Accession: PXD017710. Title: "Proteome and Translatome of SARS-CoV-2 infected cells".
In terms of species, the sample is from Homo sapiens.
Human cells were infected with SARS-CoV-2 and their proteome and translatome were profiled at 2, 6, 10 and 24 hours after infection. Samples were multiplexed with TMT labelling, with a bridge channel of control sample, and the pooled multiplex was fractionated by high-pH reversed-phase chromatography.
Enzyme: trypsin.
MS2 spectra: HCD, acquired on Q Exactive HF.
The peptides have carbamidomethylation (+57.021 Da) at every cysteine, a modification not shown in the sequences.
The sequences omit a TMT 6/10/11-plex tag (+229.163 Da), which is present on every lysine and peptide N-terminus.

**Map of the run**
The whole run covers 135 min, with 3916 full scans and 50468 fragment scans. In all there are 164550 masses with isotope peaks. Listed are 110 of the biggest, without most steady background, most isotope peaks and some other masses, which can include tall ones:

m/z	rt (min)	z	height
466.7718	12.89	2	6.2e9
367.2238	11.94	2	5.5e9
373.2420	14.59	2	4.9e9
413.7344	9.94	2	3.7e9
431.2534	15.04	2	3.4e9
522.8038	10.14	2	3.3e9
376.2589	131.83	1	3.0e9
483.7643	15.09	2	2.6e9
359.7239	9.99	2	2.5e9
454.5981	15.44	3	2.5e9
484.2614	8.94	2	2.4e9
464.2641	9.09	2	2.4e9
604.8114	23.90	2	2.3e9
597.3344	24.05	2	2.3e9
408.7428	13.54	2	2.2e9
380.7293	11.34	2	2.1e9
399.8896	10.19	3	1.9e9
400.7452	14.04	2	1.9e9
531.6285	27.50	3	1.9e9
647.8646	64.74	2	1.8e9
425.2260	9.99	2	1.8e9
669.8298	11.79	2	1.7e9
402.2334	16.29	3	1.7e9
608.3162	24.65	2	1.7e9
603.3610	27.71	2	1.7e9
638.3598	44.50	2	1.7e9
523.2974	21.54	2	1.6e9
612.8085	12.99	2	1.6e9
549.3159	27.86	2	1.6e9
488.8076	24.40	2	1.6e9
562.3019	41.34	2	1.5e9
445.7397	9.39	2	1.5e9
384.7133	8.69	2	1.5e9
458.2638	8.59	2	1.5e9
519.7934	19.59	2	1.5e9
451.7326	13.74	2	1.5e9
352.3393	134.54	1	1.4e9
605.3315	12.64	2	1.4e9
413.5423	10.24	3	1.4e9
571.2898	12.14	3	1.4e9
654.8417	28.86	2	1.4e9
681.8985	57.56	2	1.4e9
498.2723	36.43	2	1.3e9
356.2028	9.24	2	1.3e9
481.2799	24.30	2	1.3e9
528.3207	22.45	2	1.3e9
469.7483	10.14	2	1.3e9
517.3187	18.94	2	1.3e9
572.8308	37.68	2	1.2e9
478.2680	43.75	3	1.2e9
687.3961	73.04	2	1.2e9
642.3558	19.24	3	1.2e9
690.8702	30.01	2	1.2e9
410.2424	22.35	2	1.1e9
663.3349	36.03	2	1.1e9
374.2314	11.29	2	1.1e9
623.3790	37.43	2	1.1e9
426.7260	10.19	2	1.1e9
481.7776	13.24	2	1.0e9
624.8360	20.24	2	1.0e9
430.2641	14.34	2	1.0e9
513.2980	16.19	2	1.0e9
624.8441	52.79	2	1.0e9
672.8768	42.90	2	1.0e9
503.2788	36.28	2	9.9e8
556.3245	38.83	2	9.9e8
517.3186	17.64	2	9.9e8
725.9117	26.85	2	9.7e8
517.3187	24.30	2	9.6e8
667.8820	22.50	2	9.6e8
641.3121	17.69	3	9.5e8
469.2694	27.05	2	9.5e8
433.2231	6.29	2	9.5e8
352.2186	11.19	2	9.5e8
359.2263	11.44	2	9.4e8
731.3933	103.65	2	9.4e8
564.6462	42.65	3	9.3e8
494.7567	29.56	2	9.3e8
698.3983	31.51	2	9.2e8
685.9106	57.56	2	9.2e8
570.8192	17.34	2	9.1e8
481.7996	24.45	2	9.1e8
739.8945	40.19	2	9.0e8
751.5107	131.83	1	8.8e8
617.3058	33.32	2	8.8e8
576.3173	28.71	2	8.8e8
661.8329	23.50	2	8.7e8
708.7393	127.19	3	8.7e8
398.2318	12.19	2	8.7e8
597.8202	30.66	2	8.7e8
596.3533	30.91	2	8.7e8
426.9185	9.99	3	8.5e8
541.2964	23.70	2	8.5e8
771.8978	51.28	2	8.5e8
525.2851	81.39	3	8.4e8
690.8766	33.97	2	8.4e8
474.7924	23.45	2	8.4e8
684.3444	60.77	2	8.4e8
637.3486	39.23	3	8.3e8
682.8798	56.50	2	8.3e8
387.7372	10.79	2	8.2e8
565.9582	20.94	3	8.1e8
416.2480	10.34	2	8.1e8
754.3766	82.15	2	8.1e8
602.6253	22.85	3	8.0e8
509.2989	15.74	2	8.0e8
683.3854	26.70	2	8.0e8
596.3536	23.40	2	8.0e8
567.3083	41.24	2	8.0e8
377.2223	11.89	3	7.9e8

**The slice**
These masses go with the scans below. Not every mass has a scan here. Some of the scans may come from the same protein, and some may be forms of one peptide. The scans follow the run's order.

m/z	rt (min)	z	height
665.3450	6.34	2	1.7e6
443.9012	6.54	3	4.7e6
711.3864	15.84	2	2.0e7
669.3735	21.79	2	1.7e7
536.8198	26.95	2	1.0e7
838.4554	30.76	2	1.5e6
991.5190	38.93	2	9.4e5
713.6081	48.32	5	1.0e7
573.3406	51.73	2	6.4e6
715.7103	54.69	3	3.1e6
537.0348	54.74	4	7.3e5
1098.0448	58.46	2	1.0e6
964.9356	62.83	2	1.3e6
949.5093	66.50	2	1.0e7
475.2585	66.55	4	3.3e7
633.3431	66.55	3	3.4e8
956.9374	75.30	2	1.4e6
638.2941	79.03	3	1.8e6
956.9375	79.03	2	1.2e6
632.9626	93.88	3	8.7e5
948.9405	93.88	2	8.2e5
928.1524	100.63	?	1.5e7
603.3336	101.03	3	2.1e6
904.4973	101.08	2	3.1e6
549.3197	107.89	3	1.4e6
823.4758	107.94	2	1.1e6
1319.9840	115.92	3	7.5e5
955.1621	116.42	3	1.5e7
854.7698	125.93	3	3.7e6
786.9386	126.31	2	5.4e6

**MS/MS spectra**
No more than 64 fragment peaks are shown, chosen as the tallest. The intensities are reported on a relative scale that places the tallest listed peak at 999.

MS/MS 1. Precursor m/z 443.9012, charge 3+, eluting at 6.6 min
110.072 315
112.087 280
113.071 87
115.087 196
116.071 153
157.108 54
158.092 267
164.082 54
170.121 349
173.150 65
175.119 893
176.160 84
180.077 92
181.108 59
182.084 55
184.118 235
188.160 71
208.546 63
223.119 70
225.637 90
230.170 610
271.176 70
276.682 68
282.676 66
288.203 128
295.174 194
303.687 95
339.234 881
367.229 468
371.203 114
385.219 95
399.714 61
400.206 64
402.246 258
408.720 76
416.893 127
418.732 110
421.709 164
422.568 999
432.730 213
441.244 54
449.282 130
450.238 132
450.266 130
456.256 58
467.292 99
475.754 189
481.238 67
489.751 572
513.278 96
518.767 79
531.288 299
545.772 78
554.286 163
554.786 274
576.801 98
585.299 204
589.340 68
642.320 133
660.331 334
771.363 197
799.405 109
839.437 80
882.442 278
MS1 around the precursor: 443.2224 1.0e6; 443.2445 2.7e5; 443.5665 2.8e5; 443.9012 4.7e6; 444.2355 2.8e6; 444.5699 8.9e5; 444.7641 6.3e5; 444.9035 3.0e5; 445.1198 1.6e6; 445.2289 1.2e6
What each peak is: 422.57 is precursor-CH4SO^3, 175.12 is y1, 339.23 is a1, 230.17 is whole tag, 367.23 is b1, 660.33 is y5, 110.07 is imm(H), 531.29 is y4, 112.09 is imm(R-NH3), 158.09 is y1-NH3, 402.25 is y3, 184.12 is b1^2, 642.32 is y5-H2O, 450.27 is b2-CH4SO, 288.20 is y2, 799.41 is b4, 513.28 is y4-H2O, 385.22 is y3-NH3, 408.72 is y6^2, 271.18 is y2-NH3, 400.21 is b4^2, 399.71 is y6-H2O^2, 157.11 is y1-H2O
Candidate peptides:
1. HM(ox)REENLR (0.99)
Protein: Coiled-coil domain-containing protein 6 (CCDC6, Q16204)

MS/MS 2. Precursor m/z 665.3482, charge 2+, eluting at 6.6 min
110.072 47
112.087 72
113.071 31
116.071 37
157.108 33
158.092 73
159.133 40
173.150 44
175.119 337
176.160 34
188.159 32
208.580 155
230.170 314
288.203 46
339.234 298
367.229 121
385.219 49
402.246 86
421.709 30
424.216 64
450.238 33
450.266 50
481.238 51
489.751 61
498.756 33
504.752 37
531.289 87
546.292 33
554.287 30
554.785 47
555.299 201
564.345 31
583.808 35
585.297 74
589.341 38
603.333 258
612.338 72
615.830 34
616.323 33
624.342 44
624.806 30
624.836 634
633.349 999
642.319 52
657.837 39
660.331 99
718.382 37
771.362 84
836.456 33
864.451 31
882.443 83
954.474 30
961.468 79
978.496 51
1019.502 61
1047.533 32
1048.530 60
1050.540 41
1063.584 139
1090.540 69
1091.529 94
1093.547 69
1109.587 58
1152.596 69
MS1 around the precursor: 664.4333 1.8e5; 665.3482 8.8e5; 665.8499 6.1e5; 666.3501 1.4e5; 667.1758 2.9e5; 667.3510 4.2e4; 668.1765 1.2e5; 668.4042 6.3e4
The same neutral mass as scan 1, at another charge and at about the same time. The peaks in common include that scan's b1, y1, y2, y3, y4 and y5.
What each peak is: 633.35 is precursor-CH4SO^2, 175.12 is y1, 230.17 is whole tag, 339.23 is a1, 367.23 is b1, 660.33 is y5, 531.29 is y4, 402.25 is y3, 158.09 is y1-NH3, 112.09 is imm(R-NH3), 642.32 is y5-H2O, 978.50 is b6-CH4SO, 450.27 is b2-CH4SO, 385.22 is y3-NH3, 110.07 is imm(H), 288.20 is y2, 157.11 is y1-H2O, 864.45 is b5-CH4SO
Candidate peptides:
1. HM(ox)REENLR (0.99)
Protein: Coiled-coil domain-containing protein 6 (CCDC6, Q16204)

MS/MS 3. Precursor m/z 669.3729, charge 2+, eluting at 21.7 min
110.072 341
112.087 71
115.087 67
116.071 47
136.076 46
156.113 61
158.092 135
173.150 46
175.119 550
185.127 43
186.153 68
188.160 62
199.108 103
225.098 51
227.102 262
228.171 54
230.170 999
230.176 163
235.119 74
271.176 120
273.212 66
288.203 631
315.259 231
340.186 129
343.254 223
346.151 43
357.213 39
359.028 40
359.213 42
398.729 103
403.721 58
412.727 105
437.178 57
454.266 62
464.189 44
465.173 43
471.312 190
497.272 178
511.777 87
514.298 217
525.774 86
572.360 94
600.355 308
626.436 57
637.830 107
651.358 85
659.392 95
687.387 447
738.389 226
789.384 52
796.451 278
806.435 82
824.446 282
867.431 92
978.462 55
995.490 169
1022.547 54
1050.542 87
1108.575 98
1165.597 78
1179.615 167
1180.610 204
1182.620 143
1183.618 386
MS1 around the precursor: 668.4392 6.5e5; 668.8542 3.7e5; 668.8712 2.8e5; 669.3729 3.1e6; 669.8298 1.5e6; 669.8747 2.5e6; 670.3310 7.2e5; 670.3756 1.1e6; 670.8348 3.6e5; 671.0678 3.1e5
What each peak is: 230.17 is whole tag, 288.20 is y2, 175.12 is y1, 687.39 is b4, 110.07 is imm(H), 600.36 is b3, 824.45 is b5, 796.45 is a5, 227.10 is internal PE, 315.26 is a1, 738.39 is y6, 343.25 is b1, 514.30 is y4, 471.31 is b2, 497.27 is y4-NH3, 995.49 is y8, 158.09 is y1-NH3, 340.19 is internal PEL, 271.18 is y2-NH3, 412.73 is b5^2, 199.11 is internal PE-CO, 659.39 is a4, 572.36 is a3, 867.43 is y7, 1050.54 is b7, 525.77 is b7^2, 651.36 is y5, 806.44 is b5-H2O, 235.12 is internal HP, 112.09 is imm(R-NH3), 403.72 is b5-H2O^2, 978.46 is y8-NH3, 1022.55 is a7, 225.10 is internal SH
Candidate peptides:
1. IQESHPELR (0.99)
Protein: Sideroflexin-1 (SFXN1, Q9H9B4)

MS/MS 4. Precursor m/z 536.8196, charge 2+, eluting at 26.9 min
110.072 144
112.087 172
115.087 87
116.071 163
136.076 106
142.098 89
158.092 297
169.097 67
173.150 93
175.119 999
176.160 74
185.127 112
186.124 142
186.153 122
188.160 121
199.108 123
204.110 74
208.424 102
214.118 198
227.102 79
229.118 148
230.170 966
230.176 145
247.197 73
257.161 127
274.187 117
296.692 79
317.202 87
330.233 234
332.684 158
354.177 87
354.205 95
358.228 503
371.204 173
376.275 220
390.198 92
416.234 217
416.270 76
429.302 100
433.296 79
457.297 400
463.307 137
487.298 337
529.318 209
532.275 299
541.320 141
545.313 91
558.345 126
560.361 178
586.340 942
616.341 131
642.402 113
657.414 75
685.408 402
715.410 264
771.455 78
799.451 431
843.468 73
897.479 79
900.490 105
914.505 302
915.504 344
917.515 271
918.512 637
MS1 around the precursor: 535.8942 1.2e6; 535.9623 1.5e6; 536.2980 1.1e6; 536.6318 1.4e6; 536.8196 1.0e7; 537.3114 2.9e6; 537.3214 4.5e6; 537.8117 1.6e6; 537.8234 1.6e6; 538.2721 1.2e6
What each peak is: 175.12 is y1, 230.17 is whole tag, 586.34 is b3, 358.23 is b1, 799.45 is b5, 685.41 is b4, 457.30 is b2, 487.30 is y4, 158.09 is y1-NH3, 715.41 is y6, 330.23 is a1, 214.12 is internal VN, 371.20 is y3-NH3, 112.09 is imm(R-NH3), 229.12 is internal VE, 186.12 is internal VN-CO, 616.34 is y5, 257.16 is y2-NH3, 558.35 is a3, 274.19 is y2, 429.30 is a2, 771.46 is a5, 657.41 is a4
Candidate peptides:
1. QVEVNVR (0.99)
Protein: Hepatocyte growth factor-regulated tyrosine kinase substrate (HGS, O14964)

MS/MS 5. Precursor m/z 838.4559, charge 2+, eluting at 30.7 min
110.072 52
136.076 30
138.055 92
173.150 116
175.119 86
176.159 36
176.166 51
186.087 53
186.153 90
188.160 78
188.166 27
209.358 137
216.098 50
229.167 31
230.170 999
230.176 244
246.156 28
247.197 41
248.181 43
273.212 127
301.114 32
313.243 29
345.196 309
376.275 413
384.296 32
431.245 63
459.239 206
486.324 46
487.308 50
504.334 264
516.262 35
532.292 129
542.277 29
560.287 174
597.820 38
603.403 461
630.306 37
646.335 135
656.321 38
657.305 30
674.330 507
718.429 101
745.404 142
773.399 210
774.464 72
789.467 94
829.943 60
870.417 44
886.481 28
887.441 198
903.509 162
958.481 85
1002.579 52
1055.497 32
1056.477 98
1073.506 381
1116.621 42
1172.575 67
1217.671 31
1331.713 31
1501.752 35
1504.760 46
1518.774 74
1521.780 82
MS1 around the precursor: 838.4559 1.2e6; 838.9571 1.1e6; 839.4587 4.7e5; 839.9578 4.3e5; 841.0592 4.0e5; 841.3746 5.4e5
What each peak is: 230.17 is whole tag, 674.33 is b4, 603.40 is y3, 376.28 is y1, 1073.51 is b8, 345.20 is b1, 504.33 is y2, 773.40 is b5, 459.24 is b2, 887.44 is b6, 560.29 is b3, 903.51 is y6, 745.40 is a5, 646.34 is a4, 532.29 is a3, 718.43 is y4, 1056.48 is b8-NH3, 789.47 is y5, 958.48 is b7, 1172.58 is b9, 431.25 is a2, 829.94 is precursor-NH3^2, 186.09 is internal NA, 1002.58 is y7, 487.31 is y2-NH3, 216.10 is internal NT, 486.32 is y2-H2O, 870.42 is b6-NH3, 1116.62 is y8, 656.32 is b4-H2O, 1055.50 is b8-H2O, 301.11 is internal NAD, 1217.67 is y9, 1331.71 is y10, 657.31 is b4-NH3, 542.28 is b3-H2O, 886.48 is y6-NH3
Candidate peptides:
1. DNTNVNADVQK (0.99)
Protein: E3 ubiquitin-protein ligase MIB1 (MIB1, Q86YT6)

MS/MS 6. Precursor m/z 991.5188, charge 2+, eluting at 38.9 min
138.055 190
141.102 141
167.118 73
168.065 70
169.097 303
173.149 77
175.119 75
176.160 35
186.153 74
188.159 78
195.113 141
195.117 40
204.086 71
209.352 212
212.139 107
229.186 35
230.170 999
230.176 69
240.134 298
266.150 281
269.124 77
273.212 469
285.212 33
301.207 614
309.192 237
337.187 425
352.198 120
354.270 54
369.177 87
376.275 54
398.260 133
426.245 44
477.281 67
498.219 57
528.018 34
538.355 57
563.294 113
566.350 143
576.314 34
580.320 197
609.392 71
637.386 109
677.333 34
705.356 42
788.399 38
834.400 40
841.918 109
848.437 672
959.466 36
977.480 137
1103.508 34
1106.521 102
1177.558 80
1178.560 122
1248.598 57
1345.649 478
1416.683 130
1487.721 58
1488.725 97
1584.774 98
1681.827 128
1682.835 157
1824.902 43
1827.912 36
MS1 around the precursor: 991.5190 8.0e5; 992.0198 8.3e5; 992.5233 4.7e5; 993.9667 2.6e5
What each peak is: 230.17 is whole tag, 848.44 is y9, 301.21 is b1, 1345.65 is y14, 273.21 is a1, 337.19 is internal PPAA, 169.10 is internal PA, 240.13 is internal PAA, 266.15 is internal PPA, 580.32 is y6, 1682.84 is y18 13C, 566.35 is b4, 195.11 is internal PP, 141.10 is internal PA-CO, 977.48 is y10, 398.26 is b2, 1416.68 is y15, 1681.83 is y18, 352.20 is y3-NH3, 563.29 is y6-NH3, 637.39 is b5, 1106.52 is y11, 1584.77 is y17, 1488.73 is y16 13C, 369.18 is internal PAAE, 1177.56 is y12, 269.12 is internal PGN, 175.12 is y1, 167.12 is internal PP-CO, 609.39 is a5, 1487.72 is y16, 1248.60 is y13, 538.36 is a4, 498.22 is internal PAAEE, 426.25 is y4, 959.47 is y10-H2O, 677.33 is y7-NH3
Candidate peptides:
1. APPAAPAAEEPGNPGGPPR (0.99)
Protein: Isoform 2 of NHS-like protein 3 (NHSL3, Q9P206-2)

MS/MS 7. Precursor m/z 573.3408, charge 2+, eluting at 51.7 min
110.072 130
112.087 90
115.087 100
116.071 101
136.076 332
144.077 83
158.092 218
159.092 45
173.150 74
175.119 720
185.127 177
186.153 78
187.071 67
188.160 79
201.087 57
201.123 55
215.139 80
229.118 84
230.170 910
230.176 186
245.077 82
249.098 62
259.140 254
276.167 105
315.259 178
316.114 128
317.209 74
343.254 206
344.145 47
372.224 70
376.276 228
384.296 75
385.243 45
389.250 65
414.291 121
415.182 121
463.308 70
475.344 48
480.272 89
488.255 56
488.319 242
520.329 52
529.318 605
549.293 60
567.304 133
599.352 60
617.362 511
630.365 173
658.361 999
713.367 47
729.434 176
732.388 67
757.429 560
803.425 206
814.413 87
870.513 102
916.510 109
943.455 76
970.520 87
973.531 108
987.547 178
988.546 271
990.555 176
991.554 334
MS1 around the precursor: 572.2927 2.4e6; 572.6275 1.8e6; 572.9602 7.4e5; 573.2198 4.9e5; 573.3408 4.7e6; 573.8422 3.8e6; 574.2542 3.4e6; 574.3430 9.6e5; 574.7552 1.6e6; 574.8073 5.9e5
What each peak is: 658.36 is b4, 230.17 is whole tag, 175.12 is y1, 529.32 is b3, 757.43 is b5, 617.36 is y5, 259.14 is y2-NH3, 488.32 is y4, 158.09 is y1-NH3, 343.25 is b1, 803.43 is y7, 315.26 is a1, 729.43 is a5, 630.37 is a4, 316.11 is internal ADE, 414.29 is b2, 415.18 is internal ADEV, 276.17 is y2, 870.51 is b6, 112.09 is imm(R-NH3), 229.12 is internal EV, 245.08 is internal DE, 215.14 is internal IT, 372.22 is y3-NH3, 187.07 is internal AD, 732.39 is y6, 389.25 is y3, 599.35 is y5-H2O, 201.12 is internal EV-CO, 344.15 is internal DEV
Candidate peptides:
1. LADEVITR (0.99)
Protein: DDB1- and CUL4-associated factor 6 (DCAF6, Q58WW2)

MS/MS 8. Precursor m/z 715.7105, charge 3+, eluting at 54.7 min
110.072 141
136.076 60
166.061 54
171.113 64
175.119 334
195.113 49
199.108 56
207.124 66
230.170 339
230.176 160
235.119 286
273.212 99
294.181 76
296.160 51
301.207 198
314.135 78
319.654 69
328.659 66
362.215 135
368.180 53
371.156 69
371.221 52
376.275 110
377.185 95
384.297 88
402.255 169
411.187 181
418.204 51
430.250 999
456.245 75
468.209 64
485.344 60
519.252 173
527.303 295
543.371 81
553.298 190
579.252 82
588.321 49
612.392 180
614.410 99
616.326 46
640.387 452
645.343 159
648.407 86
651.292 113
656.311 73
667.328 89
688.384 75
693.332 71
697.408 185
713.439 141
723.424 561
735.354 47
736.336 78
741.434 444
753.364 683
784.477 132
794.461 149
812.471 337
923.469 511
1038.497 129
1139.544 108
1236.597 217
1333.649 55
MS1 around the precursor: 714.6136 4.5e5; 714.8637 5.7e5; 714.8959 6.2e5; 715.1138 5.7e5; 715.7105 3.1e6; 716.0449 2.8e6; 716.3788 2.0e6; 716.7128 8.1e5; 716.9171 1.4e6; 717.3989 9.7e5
What each peak is: 430.25 is b2, 753.36 is y6, 723.42 is b5-H2O, 923.47 is y8, 640.39 is b4, 741.43 is b5, 230.17 is whole tag, 812.47 is b6, 175.12 is y1, 527.30 is b3, 235.12 is internal PH, 1236.60 is y11, 301.21 is b1, 411.19 is internal PPTN(deam), 612.39 is a4, 519.25 is y4, 402.26 is a2, 794.46 is b6-H2O, 110.07 is imm(H), 713.44 is a5, 784.48 is a6, 1038.50 is y9, 1139.54 is y10, 273.21 is a1, 377.19 is y6^2, 667.33 is y12^2, 579.25 is internal PHTQD, 736.34 is y6-NH3, 314.14 is internal PTN(deam), 656.31 is y5, 371.16 is internal PTN(deam)G, 319.65 is y5-H2O^2, 207.12 is internal PH-CO, 328.66 is y5^2, 171.11 is internal GL, 468.21 is internal PPTN(deam)G, 199.11 is internal PT, 1333.65 is y12, 368.18 is y6-H2O^2, 296.16 is internal PPT, 418.20 is y3, 195.11 is internal PP, 735.35 is y6-H2O
Candidate peptides:
1. AEPLTAPPTN(deam)GLPHTQDR (0.99)
Protein: Isoform 2 of NHS-like protein 3 (NHSL3, Q9P206-2) (or a close relative)

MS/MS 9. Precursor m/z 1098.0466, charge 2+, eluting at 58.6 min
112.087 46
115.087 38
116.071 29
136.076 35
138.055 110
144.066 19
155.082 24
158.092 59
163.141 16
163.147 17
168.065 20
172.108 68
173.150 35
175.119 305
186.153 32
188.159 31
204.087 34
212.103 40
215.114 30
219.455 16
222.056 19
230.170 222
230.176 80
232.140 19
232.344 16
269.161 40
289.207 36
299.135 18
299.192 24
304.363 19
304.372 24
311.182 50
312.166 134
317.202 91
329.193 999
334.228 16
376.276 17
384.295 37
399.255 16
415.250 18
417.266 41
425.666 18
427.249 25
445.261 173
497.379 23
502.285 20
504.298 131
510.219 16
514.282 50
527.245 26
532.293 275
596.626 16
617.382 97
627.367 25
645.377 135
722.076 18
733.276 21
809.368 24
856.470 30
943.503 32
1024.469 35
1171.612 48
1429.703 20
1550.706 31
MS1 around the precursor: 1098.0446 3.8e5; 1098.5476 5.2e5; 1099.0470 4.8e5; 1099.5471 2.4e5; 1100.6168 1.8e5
What each peak is: 329.19 is y3, 175.12 is y1, 532.29 is b3, 230.17 is whole tag, 445.26 is b2, 645.38 is b4, 312.17 is y3-NH3, 504.30 is a3, 617.38 is a4, 317.20 is b1, 158.09 is y1-NH3, 514.28 is b3-H2O, 311.18 is y3-H2O, 1171.61 is b9, 112.09 is imm(R-NH3), 417.27 is a2, 212.10 is internal PN, 289.21 is a1, 136.08 is imm(Y), 1024.47 is y9, 943.50 is b7, 1550.71 is y14, 856.47 is b6, 215.11 is y2-NH3, 527.25 is internal PNSLD, 627.37 is b4-H2O, 427.25 is b2-H2O, 155.08 is internal PG, 232.14 is y2, 299.14 is internal PNS
Candidate peptides:
1. SQSLPNSLDYTQTSDPGR (0.99)
Protein: Regulator of microtubule dynamics protein 3 (RMDN3, Q96TC7)

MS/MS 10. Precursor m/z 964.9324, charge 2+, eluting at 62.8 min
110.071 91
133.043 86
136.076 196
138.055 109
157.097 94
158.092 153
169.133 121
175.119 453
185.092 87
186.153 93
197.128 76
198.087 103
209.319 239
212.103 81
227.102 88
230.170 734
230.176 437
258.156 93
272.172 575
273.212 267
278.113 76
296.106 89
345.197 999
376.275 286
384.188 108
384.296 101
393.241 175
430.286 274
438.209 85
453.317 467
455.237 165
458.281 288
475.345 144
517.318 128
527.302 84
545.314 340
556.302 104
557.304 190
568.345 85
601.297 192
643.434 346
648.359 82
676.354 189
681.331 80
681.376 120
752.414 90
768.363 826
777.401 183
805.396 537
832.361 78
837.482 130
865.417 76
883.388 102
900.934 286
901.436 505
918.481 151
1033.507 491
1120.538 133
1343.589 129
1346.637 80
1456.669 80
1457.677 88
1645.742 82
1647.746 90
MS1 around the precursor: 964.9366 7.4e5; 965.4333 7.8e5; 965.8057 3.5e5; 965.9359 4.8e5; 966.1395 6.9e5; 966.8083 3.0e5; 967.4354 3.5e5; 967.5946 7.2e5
What each peak is: 345.20 is b1, 230.17 is whole tag, 805.40 is b5, 1033.51 is b7, 175.12 is y1, 545.31 is b3, 458.28 is b2, 430.29 is a2, 676.35 is b4, 777.40 is a5, 158.09 is y1-NH3, 918.48 is b6, 1120.54 is b8, 517.32 is a3, 258.16 is y2-CH4SO, 527.30 is b3-H2O, 648.36 is a4, 1346.64 is b10, 832.36 is y7-CH4SO
Candidate peptides:
1. DISMEIDSPENM(ox)M(ox)R (0.99)
Protein: Coiled-coil domain-containing protein 6 (CCDC6, Q16204)

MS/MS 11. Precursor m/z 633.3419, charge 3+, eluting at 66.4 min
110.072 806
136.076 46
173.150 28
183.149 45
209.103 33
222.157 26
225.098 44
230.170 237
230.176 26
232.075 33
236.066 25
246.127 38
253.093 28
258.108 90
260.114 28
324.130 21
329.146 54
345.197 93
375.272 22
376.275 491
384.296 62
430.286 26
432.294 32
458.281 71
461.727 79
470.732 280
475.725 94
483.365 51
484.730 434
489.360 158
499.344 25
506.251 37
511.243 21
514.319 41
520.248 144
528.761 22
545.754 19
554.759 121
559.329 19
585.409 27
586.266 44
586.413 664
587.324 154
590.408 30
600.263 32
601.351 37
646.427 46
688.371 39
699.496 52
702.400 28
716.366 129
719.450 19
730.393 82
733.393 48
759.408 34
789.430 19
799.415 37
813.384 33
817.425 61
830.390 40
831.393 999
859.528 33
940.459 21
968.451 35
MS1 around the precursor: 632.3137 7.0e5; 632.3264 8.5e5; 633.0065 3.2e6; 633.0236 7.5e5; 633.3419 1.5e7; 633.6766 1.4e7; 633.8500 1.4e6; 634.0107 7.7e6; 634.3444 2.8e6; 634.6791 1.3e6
What each peak is: 831.39 is b5, 110.07 is imm(H), 586.41 is y3, 376.28 is y1, 484.73 is b6^2, 230.17 is whole tag, 489.36 is y2, 587.32 is b3, 520.25 is b7^2, 716.37 is b4, 475.73 is b6-H2O^2, 345.20 is b1, 458.28 is b2, 699.50 is y4, 225.10 is internal DH-CO, 688.37 is a4, 968.45 is b6, 232.08 is internal AC, 813.38 is b5-H2O, 209.10 is internal HA, 859.53 is y5, 600.26 is b8^2, 253.09 is internal DH, 430.29 is a2, 940.46 is a6, 324.13 is internal DHA, 511.24 is b7-H2O^2, 559.33 is a3
Candidate peptides:
1. DLEEDHACIPIK (0.99)
Protein: Elongation factor 2 (EEF2, P13639)

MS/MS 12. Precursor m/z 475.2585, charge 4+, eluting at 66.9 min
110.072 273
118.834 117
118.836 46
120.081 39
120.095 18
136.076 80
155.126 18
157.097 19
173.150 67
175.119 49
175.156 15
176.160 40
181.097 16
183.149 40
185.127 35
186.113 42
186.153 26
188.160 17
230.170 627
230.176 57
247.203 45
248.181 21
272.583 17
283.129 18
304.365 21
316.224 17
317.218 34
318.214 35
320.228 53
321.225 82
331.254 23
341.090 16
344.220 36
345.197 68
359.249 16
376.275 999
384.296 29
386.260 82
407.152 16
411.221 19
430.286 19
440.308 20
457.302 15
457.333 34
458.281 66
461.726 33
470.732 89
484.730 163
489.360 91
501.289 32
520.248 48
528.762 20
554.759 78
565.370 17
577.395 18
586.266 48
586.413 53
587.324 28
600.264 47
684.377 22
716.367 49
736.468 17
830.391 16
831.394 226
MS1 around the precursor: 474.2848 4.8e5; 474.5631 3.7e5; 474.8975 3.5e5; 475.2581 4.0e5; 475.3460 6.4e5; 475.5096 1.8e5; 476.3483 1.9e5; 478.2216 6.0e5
Same neutral mass as scan 11, at another charge and at about the same time. Recurring here: that scan's b4, b5, b6^2, b7^2, b8^2, y1, y2 and y3.
What each peak is: 376.28 is y1, 230.17 is whole tag, 110.07 is imm(H), 831.39 is b5, 484.73 is b6^2, 489.36 is y2, 345.20 is b1, 458.28 is b2, 586.41 is y3, 716.37 is b4, 520.25 is b7^2, 600.26 is b8^2, 587.32 is b3, 430.29 is a2, 359.25 is y1-NH3
Candidate peptides:
1. DLEEDHACIPIK (0.99)
Protein: Elongation factor 2 (EEF2, P13639)

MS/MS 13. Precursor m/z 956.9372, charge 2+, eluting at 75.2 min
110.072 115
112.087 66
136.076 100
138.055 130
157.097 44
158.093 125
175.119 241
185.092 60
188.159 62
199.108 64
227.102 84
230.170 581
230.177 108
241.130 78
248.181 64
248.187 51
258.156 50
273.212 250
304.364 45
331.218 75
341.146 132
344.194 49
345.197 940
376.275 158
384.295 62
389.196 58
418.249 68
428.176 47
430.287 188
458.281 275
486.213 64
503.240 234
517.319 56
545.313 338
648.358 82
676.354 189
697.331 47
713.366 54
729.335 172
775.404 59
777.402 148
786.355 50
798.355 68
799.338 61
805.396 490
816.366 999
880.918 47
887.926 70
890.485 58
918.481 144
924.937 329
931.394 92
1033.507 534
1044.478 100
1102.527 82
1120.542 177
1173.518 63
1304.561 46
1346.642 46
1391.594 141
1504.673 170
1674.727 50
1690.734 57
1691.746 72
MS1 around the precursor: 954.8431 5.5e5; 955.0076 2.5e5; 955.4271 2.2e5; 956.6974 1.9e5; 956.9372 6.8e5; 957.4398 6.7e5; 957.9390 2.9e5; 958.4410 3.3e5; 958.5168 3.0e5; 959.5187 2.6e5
Relative to scan 10, the neutral mass is about 15.99 Da lighter. Shared peaks include that scan's b3, b4, b5, b6, b7, b8, b10 and y1.
What each peak is: 816.37 is y7-CH4SO, 345.20 is b1, 230.17 is whole tag, 1033.51 is b7, 805.40 is b5, 545.31 is b3, 924.94 is precursor-CH4SO^2, 458.28 is b2, 175.12 is y1, 503.24 is y4-CH4SO, 676.35 is b4, 430.29 is a2, 1120.54 is b8, 729.34 is y6-CH4SO, 1504.67 is y13-CH4SO, 777.40 is a5, 918.48 is b6, 1391.59 is y12-CH4SO, 341.15 is internal PEN, 158.09 is y1-NH3, 1044.48 is y9-CH4SO, 931.39 is y8-CH4SO, 1102.53 is b8-H2O, 648.36 is a4, 112.09 is imm(R-NH3), 1173.52 is y10-CH4SO, 389.20 is y3-CH4SO, 890.49 is a6, 517.32 is a3, 428.18 is internal SPEN, 1346.64 is b10, 1304.56 is y11-CH4SO
Candidate peptides:
1. DISMEIDSPENM(ox)MR (0.55)
2. DISMEIDSPENMM(ox)R (0.45)
The fragments leave the site open.
Protein: Coiled-coil domain-containing protein 6 (CCDC6, Q16204)

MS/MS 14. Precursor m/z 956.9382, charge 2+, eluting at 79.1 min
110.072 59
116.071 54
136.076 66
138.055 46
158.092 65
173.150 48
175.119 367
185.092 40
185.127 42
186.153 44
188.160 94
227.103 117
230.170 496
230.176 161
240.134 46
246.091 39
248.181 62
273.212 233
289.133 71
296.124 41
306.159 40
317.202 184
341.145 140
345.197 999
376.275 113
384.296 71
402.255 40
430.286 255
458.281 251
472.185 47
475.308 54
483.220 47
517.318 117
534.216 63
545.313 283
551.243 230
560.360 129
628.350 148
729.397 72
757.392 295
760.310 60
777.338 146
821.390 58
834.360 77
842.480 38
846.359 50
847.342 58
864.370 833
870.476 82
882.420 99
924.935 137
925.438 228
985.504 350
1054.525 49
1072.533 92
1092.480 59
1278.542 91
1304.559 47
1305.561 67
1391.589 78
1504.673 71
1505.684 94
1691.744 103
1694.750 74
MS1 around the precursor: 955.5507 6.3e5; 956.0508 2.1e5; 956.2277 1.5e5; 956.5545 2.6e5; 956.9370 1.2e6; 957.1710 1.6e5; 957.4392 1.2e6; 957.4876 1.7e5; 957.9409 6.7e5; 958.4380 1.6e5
Compared with scan 10, this peptide measures about 15.99 Da lighter. Shared peaks include scan 10's b1, b2, b3 and y1.
What each peak is: 345.20 is b1, 864.37 is y7, 230.17 is whole tag, 175.12 is y1, 985.50 is b7-CH4SO, 757.39 is b5-CH4SO, 545.31 is b3, 430.29 is a2, 458.28 is b2, 551.24 is y4, 925.44 is precursor-CH4SO^2 13C, 317.20 is a1, 628.35 is b4-CH4SO, 777.34 is y6, 341.15 is internal PEN, 924.94 is precursor-CH4SO^2, 227.10 is internal PE, 517.32 is a3, 1505.68 is y13-CH4SO 13C, 1072.53 is b8-CH4SO, 870.48 is b6-CH4SO, 1391.59 is y12-CH4SO, 1504.67 is y13-CH4SO, 289.13 is y2-NH3, 1305.56 is y11-CH4SO 13C, 158.09 is y1-NH3, 534.22 is y4-NH3, 760.31 is y6-NH3, 1092.48 is y9, 847.34 is y7-NH3, 821.39 is b5, 846.36 is y7-H2O, 472.19 is internal PENM, 1304.56 is y11-CH4SO, 306.16 is y2, 185.09 is internal SP, 246.09 is internal NM
Candidate peptides:
1. DISM(ox)EIDSPENMMR (0.99)
Protein: Coiled-coil domain-containing protein 6 (CCDC6, Q16204)

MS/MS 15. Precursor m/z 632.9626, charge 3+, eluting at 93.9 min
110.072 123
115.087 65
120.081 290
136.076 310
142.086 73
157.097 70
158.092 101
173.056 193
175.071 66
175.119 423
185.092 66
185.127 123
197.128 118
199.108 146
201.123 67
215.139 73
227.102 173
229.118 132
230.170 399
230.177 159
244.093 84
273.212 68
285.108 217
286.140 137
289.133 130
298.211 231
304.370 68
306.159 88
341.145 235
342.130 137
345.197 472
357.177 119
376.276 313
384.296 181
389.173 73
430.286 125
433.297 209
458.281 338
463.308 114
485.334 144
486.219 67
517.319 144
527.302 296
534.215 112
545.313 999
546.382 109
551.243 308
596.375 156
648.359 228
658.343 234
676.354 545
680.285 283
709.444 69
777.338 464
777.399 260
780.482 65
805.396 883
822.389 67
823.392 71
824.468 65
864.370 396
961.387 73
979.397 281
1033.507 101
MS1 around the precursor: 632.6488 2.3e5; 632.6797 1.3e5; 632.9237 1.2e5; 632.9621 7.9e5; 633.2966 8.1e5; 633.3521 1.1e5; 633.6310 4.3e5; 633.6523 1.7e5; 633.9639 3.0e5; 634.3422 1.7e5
Relative to scan 14, this peptide measures about 16.00 Da lighter. Recurring here: that scan's b1, b2, b3, y1, y2, y4, y6 and y7. Shifted by that mass: that scan's b5 to 805.40.
What each peak is: 545.31 is b3, 805.40 is b5, 676.35 is b4, 345.20 is b1, 777.34 is y6, 175.12 is y1, 230.17 is whole tag, 864.37 is y7, 458.28 is b2, 551.24 is y4, 527.30 is b3-H2O, 680.29 is y5, 979.40 is y8, 777.40 is a5, 341.15 is internal PEN, 658.34 is b4-H2O, 648.36 is a4, 227.10 is internal PE, 199.11 is internal PE-CO, 517.32 is a3, 229.12 is internal ID, 289.13 is y2-NH3, 430.29 is a2, 534.22 is y4-NH3, 1033.51 is b7, 158.09 is y1-NH3, 306.16 is y2, 244.09 is internal EN, 389.17 is y6^2, 961.39 is y8-H2O, 157.10 is internal SP-CO, 201.12 is internal IS, 185.09 is internal SP
Candidate peptides:
1. DISMEIDSPENMMR (0.99)
Protein: Coiled-coil domain-containing protein 6 (CCDC6, Q16204)

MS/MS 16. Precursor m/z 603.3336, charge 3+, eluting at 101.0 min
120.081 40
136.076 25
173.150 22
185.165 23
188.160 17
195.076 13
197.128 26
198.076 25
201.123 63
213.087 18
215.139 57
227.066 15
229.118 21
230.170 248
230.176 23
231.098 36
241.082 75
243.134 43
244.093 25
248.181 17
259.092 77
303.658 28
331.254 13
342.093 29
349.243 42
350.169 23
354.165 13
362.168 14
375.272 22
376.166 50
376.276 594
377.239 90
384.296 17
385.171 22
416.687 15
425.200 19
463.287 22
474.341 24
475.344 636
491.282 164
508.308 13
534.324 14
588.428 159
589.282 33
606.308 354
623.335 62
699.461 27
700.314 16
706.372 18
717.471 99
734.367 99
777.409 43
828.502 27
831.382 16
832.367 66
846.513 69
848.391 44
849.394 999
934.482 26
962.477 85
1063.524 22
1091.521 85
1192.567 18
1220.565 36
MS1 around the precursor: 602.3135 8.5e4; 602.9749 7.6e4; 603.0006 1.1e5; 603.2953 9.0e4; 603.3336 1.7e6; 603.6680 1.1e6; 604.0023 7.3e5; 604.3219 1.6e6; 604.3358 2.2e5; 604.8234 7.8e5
What each peak is: 849.39 is b5, 475.34 is y2, 376.28 is y1, 606.31 is b3, 230.17 is whole tag, 491.28 is b2, 588.43 is y3, 717.47 is y4, 734.37 is b4, 377.24 is b1, 962.48 is b6, 1091.52 is b7, 259.09 is internal EE, 241.08 is internal EE-H2O, 846.51 is y5, 832.37 is b5-NH3, 201.12 is internal DI-CO, 215.14 is internal IE-CO, 243.13 is internal IE, 349.24 is a1, 120.08 is imm(F), 1220.57 is b8, 231.10 is internal EE-CO, 589.28 is b3-NH3, 828.50 is y5-H2O, 699.46 is y4-H2O, 934.48 is a6, 244.09 is internal DQ, 1063.52 is a7, 463.29 is a2, 229.12 is internal DI, 706.37 is a4, 1192.57 is a8, 831.38 is b5-H2O
Candidate peptides:
1. FNDQDIEEIVK (0.99)
Protein: RNA polymerase-associated protein RTF1 homolog (RTF1, Q92541)

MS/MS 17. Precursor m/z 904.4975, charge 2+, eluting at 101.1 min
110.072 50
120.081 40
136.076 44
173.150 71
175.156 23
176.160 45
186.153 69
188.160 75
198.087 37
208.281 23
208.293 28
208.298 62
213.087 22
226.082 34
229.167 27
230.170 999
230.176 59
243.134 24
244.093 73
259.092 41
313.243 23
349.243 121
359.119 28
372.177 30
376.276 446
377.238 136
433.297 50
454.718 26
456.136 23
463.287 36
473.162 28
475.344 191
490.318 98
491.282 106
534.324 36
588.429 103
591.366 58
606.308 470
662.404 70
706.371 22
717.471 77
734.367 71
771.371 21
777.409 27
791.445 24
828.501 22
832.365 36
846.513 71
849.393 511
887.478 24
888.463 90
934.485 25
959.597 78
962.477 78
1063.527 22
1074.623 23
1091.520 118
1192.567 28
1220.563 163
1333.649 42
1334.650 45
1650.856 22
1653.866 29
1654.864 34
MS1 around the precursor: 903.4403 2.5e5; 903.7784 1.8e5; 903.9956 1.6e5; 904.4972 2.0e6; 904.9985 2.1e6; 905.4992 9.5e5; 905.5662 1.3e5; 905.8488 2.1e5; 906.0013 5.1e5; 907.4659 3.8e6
The same neutral mass as scan 16, in a different charge state and at about the same time. Shared peaks include that scan's b6, b7, b8, y1, y2, y3, y4 and y5.
What each peak is: 230.17 is whole tag, 849.39 is b5, 606.31 is b3, 376.28 is y1, 475.34 is y2, 1220.56 is b8, 377.24 is b1, 349.24 is a1, 1091.52 is b7, 491.28 is b2, 588.43 is y3, 962.48 is b6, 959.60 is y6, 717.47 is y4, 244.09 is internal DQ, 846.51 is y5, 734.37 is b4, 1334.65 is b9 13C, 1333.65 is b9, 259.09 is internal EE, 120.08 is imm(F), 463.29 is a2, 832.37 is b5-NH3, 372.18 is internal IEE, 1192.57 is a8, 359.12 is internal DQD, 473.16 is internal NDQD, 934.49 is a6, 243.13 is internal IE, 1074.62 is y7, 706.37 is a4, 828.50 is y5-H2O, 1063.53 is a7
Candidate peptides:
1. FNDQDIEEIVK (0.99)
Protein: RNA polymerase-associated protein RTF1 homolog (RTF1, Q92541)

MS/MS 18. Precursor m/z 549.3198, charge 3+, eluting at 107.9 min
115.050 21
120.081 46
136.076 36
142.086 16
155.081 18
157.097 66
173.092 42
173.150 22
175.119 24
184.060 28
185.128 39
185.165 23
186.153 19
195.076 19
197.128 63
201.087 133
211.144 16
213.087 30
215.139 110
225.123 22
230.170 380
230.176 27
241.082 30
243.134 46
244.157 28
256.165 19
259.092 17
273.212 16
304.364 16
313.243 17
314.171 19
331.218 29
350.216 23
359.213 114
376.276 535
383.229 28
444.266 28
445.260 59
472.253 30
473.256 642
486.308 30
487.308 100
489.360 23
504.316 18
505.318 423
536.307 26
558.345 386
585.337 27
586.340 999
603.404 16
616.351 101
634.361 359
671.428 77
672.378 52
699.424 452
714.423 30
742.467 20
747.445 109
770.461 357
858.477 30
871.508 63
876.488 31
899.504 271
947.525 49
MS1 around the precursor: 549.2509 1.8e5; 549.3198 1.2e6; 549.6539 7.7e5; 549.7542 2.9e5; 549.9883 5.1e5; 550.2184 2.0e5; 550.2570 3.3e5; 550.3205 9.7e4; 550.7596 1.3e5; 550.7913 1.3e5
What each peak is: 586.34 is b3, 473.26 is b2, 376.28 is y1, 699.42 is b4, 505.32 is y2, 558.35 is a3, 230.17 is whole tag, 634.36 is y3, 770.46 is b5, 899.50 is b6, 201.09 is internal AE, 359.21 is b1, 215.14 is internal EL-CO, 747.45 is y4, 616.35 is y3-H2O, 487.31 is y2-H2O, 671.43 is a4, 871.51 is a6, 445.26 is a2, 947.53 is y6, 243.13 is internal EL, 173.09 is internal AE-CO, 185.13 is internal IA, 876.49 is y5, 858.48 is y5-H2O, 241.08 is internal EE-H2O, 331.22 is a1, 244.16 is y2-H2O^2, 225.12 is internal EL-H2O, 742.47 is a5, 314.17 is internal IAE, 259.09 is internal EE
Candidate peptides:
1. ENLIAELEEK (0.99)
Protein: Sin3 histone deacetylase corepressor complex component SDS3 (SUDS3, Q9H7L9)

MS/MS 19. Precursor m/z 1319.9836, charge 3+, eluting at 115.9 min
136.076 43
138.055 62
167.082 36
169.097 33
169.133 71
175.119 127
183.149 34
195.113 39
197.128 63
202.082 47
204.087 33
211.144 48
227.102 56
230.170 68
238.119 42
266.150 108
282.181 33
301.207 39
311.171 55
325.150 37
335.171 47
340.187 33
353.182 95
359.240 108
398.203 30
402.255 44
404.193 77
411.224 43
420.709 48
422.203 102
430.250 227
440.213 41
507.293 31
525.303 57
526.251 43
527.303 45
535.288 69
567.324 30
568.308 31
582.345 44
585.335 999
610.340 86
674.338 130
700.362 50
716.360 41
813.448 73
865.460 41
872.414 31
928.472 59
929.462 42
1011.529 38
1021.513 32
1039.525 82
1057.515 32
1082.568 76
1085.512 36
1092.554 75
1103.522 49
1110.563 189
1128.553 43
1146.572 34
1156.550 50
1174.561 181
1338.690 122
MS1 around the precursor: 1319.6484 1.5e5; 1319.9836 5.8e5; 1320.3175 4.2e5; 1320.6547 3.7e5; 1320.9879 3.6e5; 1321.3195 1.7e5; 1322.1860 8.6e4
What each peak is: 585.34 is y5, 430.25 is b2, 1110.56 is b10-CH4SO, 1174.56 is b10, 674.34 is b4, 175.12 is y1, 1338.69 is y12, 266.15 is internal APP, 359.24 is y3, 353.18 is internal SAPP, 610.34 is b4-CH4SO, 1039.53 is b9-CH4SO, 813.45 is y7, 169.13 is internal PV-CO, 230.17 is whole tag, 197.13 is internal PV, 928.47 is y8, 227.10 is internal EP, 311.17 is internal PVN, 1156.55 is b10-H2O, 700.36 is y6, 1103.52 is b9, 211.14 is internal PL, 202.08 is internal NS, 527.30 is b3, 402.26 is a2, 411.22 is internal PLAE, 136.08 is imm(Y), 526.25 is internal PLAED, 1128.55 is y10, 929.46 is b7, 440.21 is internal PPASS, 865.46 is b7-CH4SO, 301.21 is b1, 195.11 is internal PP, 1085.51 is b9-H2O, 1146.57 is a10, 183.15 is internal PL-CO, 169.10 is internal AP, 282.18 is internal APL, 340.19 is internal PEL, 1057.52 is y9, 568.31 is y5-NH3, 567.32 is y5-H2O, 398.20 is internal SPVN
Candidate peptides:
1. AEPM(ox)PSASSAPPASSLYSSPVNSSAPLAEDIDPELAR picked at isotope +1 (0.90)
Protein: Hepatocyte growth factor-regulated tyrosine kinase substrate (HGS, O14964)

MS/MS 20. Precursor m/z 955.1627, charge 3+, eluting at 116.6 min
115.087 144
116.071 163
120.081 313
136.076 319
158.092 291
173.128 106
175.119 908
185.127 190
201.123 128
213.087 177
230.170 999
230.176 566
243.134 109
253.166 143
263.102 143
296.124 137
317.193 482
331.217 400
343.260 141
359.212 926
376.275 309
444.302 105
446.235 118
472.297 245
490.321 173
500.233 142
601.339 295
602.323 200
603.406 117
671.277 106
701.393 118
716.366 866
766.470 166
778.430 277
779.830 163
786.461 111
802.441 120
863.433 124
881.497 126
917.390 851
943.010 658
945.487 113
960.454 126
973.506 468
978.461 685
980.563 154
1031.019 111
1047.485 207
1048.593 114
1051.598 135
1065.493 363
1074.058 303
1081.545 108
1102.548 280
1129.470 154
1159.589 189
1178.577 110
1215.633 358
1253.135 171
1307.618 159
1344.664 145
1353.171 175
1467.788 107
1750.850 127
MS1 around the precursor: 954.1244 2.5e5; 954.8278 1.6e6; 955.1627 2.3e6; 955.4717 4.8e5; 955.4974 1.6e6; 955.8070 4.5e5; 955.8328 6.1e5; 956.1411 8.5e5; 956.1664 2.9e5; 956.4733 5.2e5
What each peak is: none
Candidate peptides: unidentified

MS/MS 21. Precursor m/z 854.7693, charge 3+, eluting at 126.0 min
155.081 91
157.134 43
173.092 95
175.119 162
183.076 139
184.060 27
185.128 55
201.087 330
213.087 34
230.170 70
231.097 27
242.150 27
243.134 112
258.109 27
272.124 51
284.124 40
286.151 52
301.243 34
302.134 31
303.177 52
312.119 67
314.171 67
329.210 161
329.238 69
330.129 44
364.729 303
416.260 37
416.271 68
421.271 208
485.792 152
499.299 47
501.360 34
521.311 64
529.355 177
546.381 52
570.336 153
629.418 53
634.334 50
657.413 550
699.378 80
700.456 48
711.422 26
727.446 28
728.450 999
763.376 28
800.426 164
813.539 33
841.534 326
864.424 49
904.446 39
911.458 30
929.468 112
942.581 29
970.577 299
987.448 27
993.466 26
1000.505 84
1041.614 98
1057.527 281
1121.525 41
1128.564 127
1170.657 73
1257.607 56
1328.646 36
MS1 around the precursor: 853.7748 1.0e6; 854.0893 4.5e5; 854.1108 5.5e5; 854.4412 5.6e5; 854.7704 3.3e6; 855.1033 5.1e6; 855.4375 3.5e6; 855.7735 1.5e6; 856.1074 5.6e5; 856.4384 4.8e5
What each peak is: 728.45 is b5, 657.41 is b4, 201.09 is internal EA, 841.53 is b6, 970.58 is b7, 1057.53 is y10-CH4SO, 529.36 is b3, 800.43 is y7-CH4SO, 175.12 is y1, 570.34 is y5-CH4SO, 183.08 is internal EA-H2O, 1128.56 is y11-CH4SO, 243.13 is internal LE, 929.47 is y8-CH4SO, 1041.61 is b8, 173.09 is internal EA-CO, 1000.51 is y9-CH4SO, 699.38 is y6-CH4SO, 1170.66 is b9, 230.17 is whole tag, 329.24 is b1, 416.27 is b2, 314.17 is internal ALE, 312.12 is internal EAE-H2O, 1257.61 is y12-CH4SO, 185.13 is internal AL, 629.42 is a4, 286.15 is y2-NH3, 303.18 is y2, 272.12 is internal AEA, 634.33 is y5, 864.42 is y7, 700.46 is a5, 499.30 is y4-CH4SO, 330.13 is internal EAE, 157.13 is internal AL-CO, 1121.53 is y10, 284.12 is internal AET-H2O, 416.26 is y3, 1328.65 is y13-CH4SO, 301.24 is a1, 213.09 is internal ET-H2O, 501.36 is a3, 813.54 is a6, 302.13 is internal AET, 942.58 is a7, 763.38 is y6, 258.11 is internal EAG, 242.15 is internal LQ, 231.10 is internal ET, 711.42 is b5-NH3, 993.47 is y8
Candidate peptides:
1. VSLQALEAEAEAGAETEAM(ox)LQR (0.99)
Protein: Isoform 2 of NHS-like protein 3 (NHSL3, Q9P206-2) (or a close relative)

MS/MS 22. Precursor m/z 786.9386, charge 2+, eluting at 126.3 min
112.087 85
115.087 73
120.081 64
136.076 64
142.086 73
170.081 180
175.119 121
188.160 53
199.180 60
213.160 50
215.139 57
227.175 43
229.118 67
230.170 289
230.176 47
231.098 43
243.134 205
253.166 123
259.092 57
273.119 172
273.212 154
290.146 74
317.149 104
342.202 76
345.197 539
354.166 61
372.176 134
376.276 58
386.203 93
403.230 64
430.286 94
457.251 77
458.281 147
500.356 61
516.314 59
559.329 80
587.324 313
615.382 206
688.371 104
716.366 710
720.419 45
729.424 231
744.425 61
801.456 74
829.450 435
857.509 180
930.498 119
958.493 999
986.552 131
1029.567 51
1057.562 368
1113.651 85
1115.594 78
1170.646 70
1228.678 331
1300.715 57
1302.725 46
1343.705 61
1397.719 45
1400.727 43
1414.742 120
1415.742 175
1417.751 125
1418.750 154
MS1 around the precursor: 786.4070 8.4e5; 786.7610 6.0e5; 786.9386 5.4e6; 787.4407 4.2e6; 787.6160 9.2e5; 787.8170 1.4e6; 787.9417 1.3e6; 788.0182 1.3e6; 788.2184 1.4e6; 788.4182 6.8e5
What each peak is: 958.49 is b6, 716.37 is b4, 345.20 is b1, 829.45 is b5, 1057.56 is b7, 1228.68 is y10, 587.32 is b3, 230.17 is whole tag, 615.38 is y5, 243.13 is internal LE, 857.51 is y7, 273.12 is y2-NH3, 458.28 is b2, 372.18 is internal LEE, 986.55 is y8, 930.50 is a6, 688.37 is a4, 430.29 is a2, 386.20 is y3-NH3, 112.09 is imm(R-NH3), 559.33 is a3, 1115.59 is y9, 342.20 is internal LEV, 290.15 is y2, 801.46 is a5, 1170.65 is b8, 229.12 is internal EV, 403.23 is y3, 744.43 is y6, 354.17 is internal LEE-H2O, 199.18 is internal IL-CO, 516.31 is y4, 215.14 is internal LE-CO, 259.09 is internal EE, 1029.57 is a7, 213.16 is internal VI, 720.42 is b10^2, 231.10 is internal EE-CO, 227.18 is internal IL
Candidate peptides:
1. DLEELEVILRD (0.99)
Protein: Regulator of microtubule dynamics protein 3 (RMDN3, Q96TC7)

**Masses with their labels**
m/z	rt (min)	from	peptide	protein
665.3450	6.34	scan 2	HM(ox)REENLR	CCDC6
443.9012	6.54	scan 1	HM(ox)REENLR	CCDC6
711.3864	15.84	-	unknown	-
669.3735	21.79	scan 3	IQESHPELR	SFXN1
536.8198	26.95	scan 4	QVEVNVR	HGS
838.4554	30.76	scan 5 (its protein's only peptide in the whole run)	DNTNVNADVQK	MIB1 (rests on one peptide)
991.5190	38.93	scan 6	APPAAPAAEEPGNPGGPPR	NHSL3
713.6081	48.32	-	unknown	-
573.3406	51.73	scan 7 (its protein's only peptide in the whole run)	LADEVITR	DCAF6 (rests on one peptide)
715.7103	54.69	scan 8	AEPLTAPPTN(deam)GLPHTQDR	NHSL3 (or a close relative)
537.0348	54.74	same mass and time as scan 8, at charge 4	AEPLTAPPTN(deam)GLPHTQDR	NHSL3 (or a close relative)
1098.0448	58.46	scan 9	SQSLPNSLDYTQTSDPGR	RMDN3
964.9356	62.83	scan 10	DISMEIDSPENM(ox)M(ox)R	CCDC6
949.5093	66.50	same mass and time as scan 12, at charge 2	DLEEDHACIPIK	EEF2
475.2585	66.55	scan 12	DLEEDHACIPIK	EEF2
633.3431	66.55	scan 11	DLEEDHACIPIK	EEF2
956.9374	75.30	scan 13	DISMEIDSPENM(ox)MR (site uncertain)	CCDC6
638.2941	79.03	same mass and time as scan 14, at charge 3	DISM(ox)EIDSPENMMR	CCDC6
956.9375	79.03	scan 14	DISM(ox)EIDSPENMMR	CCDC6
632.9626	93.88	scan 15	DISMEIDSPENMMR	CCDC6
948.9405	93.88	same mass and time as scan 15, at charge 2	DISMEIDSPENMMR	CCDC6
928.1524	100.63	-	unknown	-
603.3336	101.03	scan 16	FNDQDIEEIVK	RTF1
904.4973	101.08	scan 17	FNDQDIEEIVK	RTF1
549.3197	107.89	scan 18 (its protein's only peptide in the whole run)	ENLIAELEEK	SUDS3 (rests on one peptide)
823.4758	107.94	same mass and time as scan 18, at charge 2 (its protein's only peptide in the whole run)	ENLIAELEEK	SUDS3 (rests on one peptide)
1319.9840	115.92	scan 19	AEPM(ox)PSASSAPPASSLYSSPVNSSAPLAEDIDPELAR picked at isotope +1	HGS
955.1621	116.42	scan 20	unknown	-
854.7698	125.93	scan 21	VSLQALEAEAEAGAETEAM(ox)LQR	NHSL3 (or a close relative)
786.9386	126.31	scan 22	DLEELEVILRD	RMDN3

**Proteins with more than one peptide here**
- Scans 1, 2, 10, 13, 14 and 15: 2 peptides of Coiled-coil domain-containing protein 6 (CCDC6, Q16204). These scans cover residues 247-260 and 296-303 of its 474 residues.
- Scans 4 and 19: 2 peptides of Hepatocyte growth factor-regulated tyrosine kinase substrate (HGS, O14964). These scans cover residues 99-105 and 292-328 of its 777 residues.
- Scans 6, 8 and 21: 3 peptides of Isoform 2 of NHS-like protein 3 (NHSL3, Q9P206-2). These scans cover residues 5-23, 273-294 and 1044-1061 of its 1094 residues. 2 of the peptides could also come from a close relative.
- Scans 9 and 22: 2 peptides of Regulator of microtubule dynamics protein 3 (RMDN3, Q96TC7). These scans cover residues 44-61 and 460-470 of its 470 residues.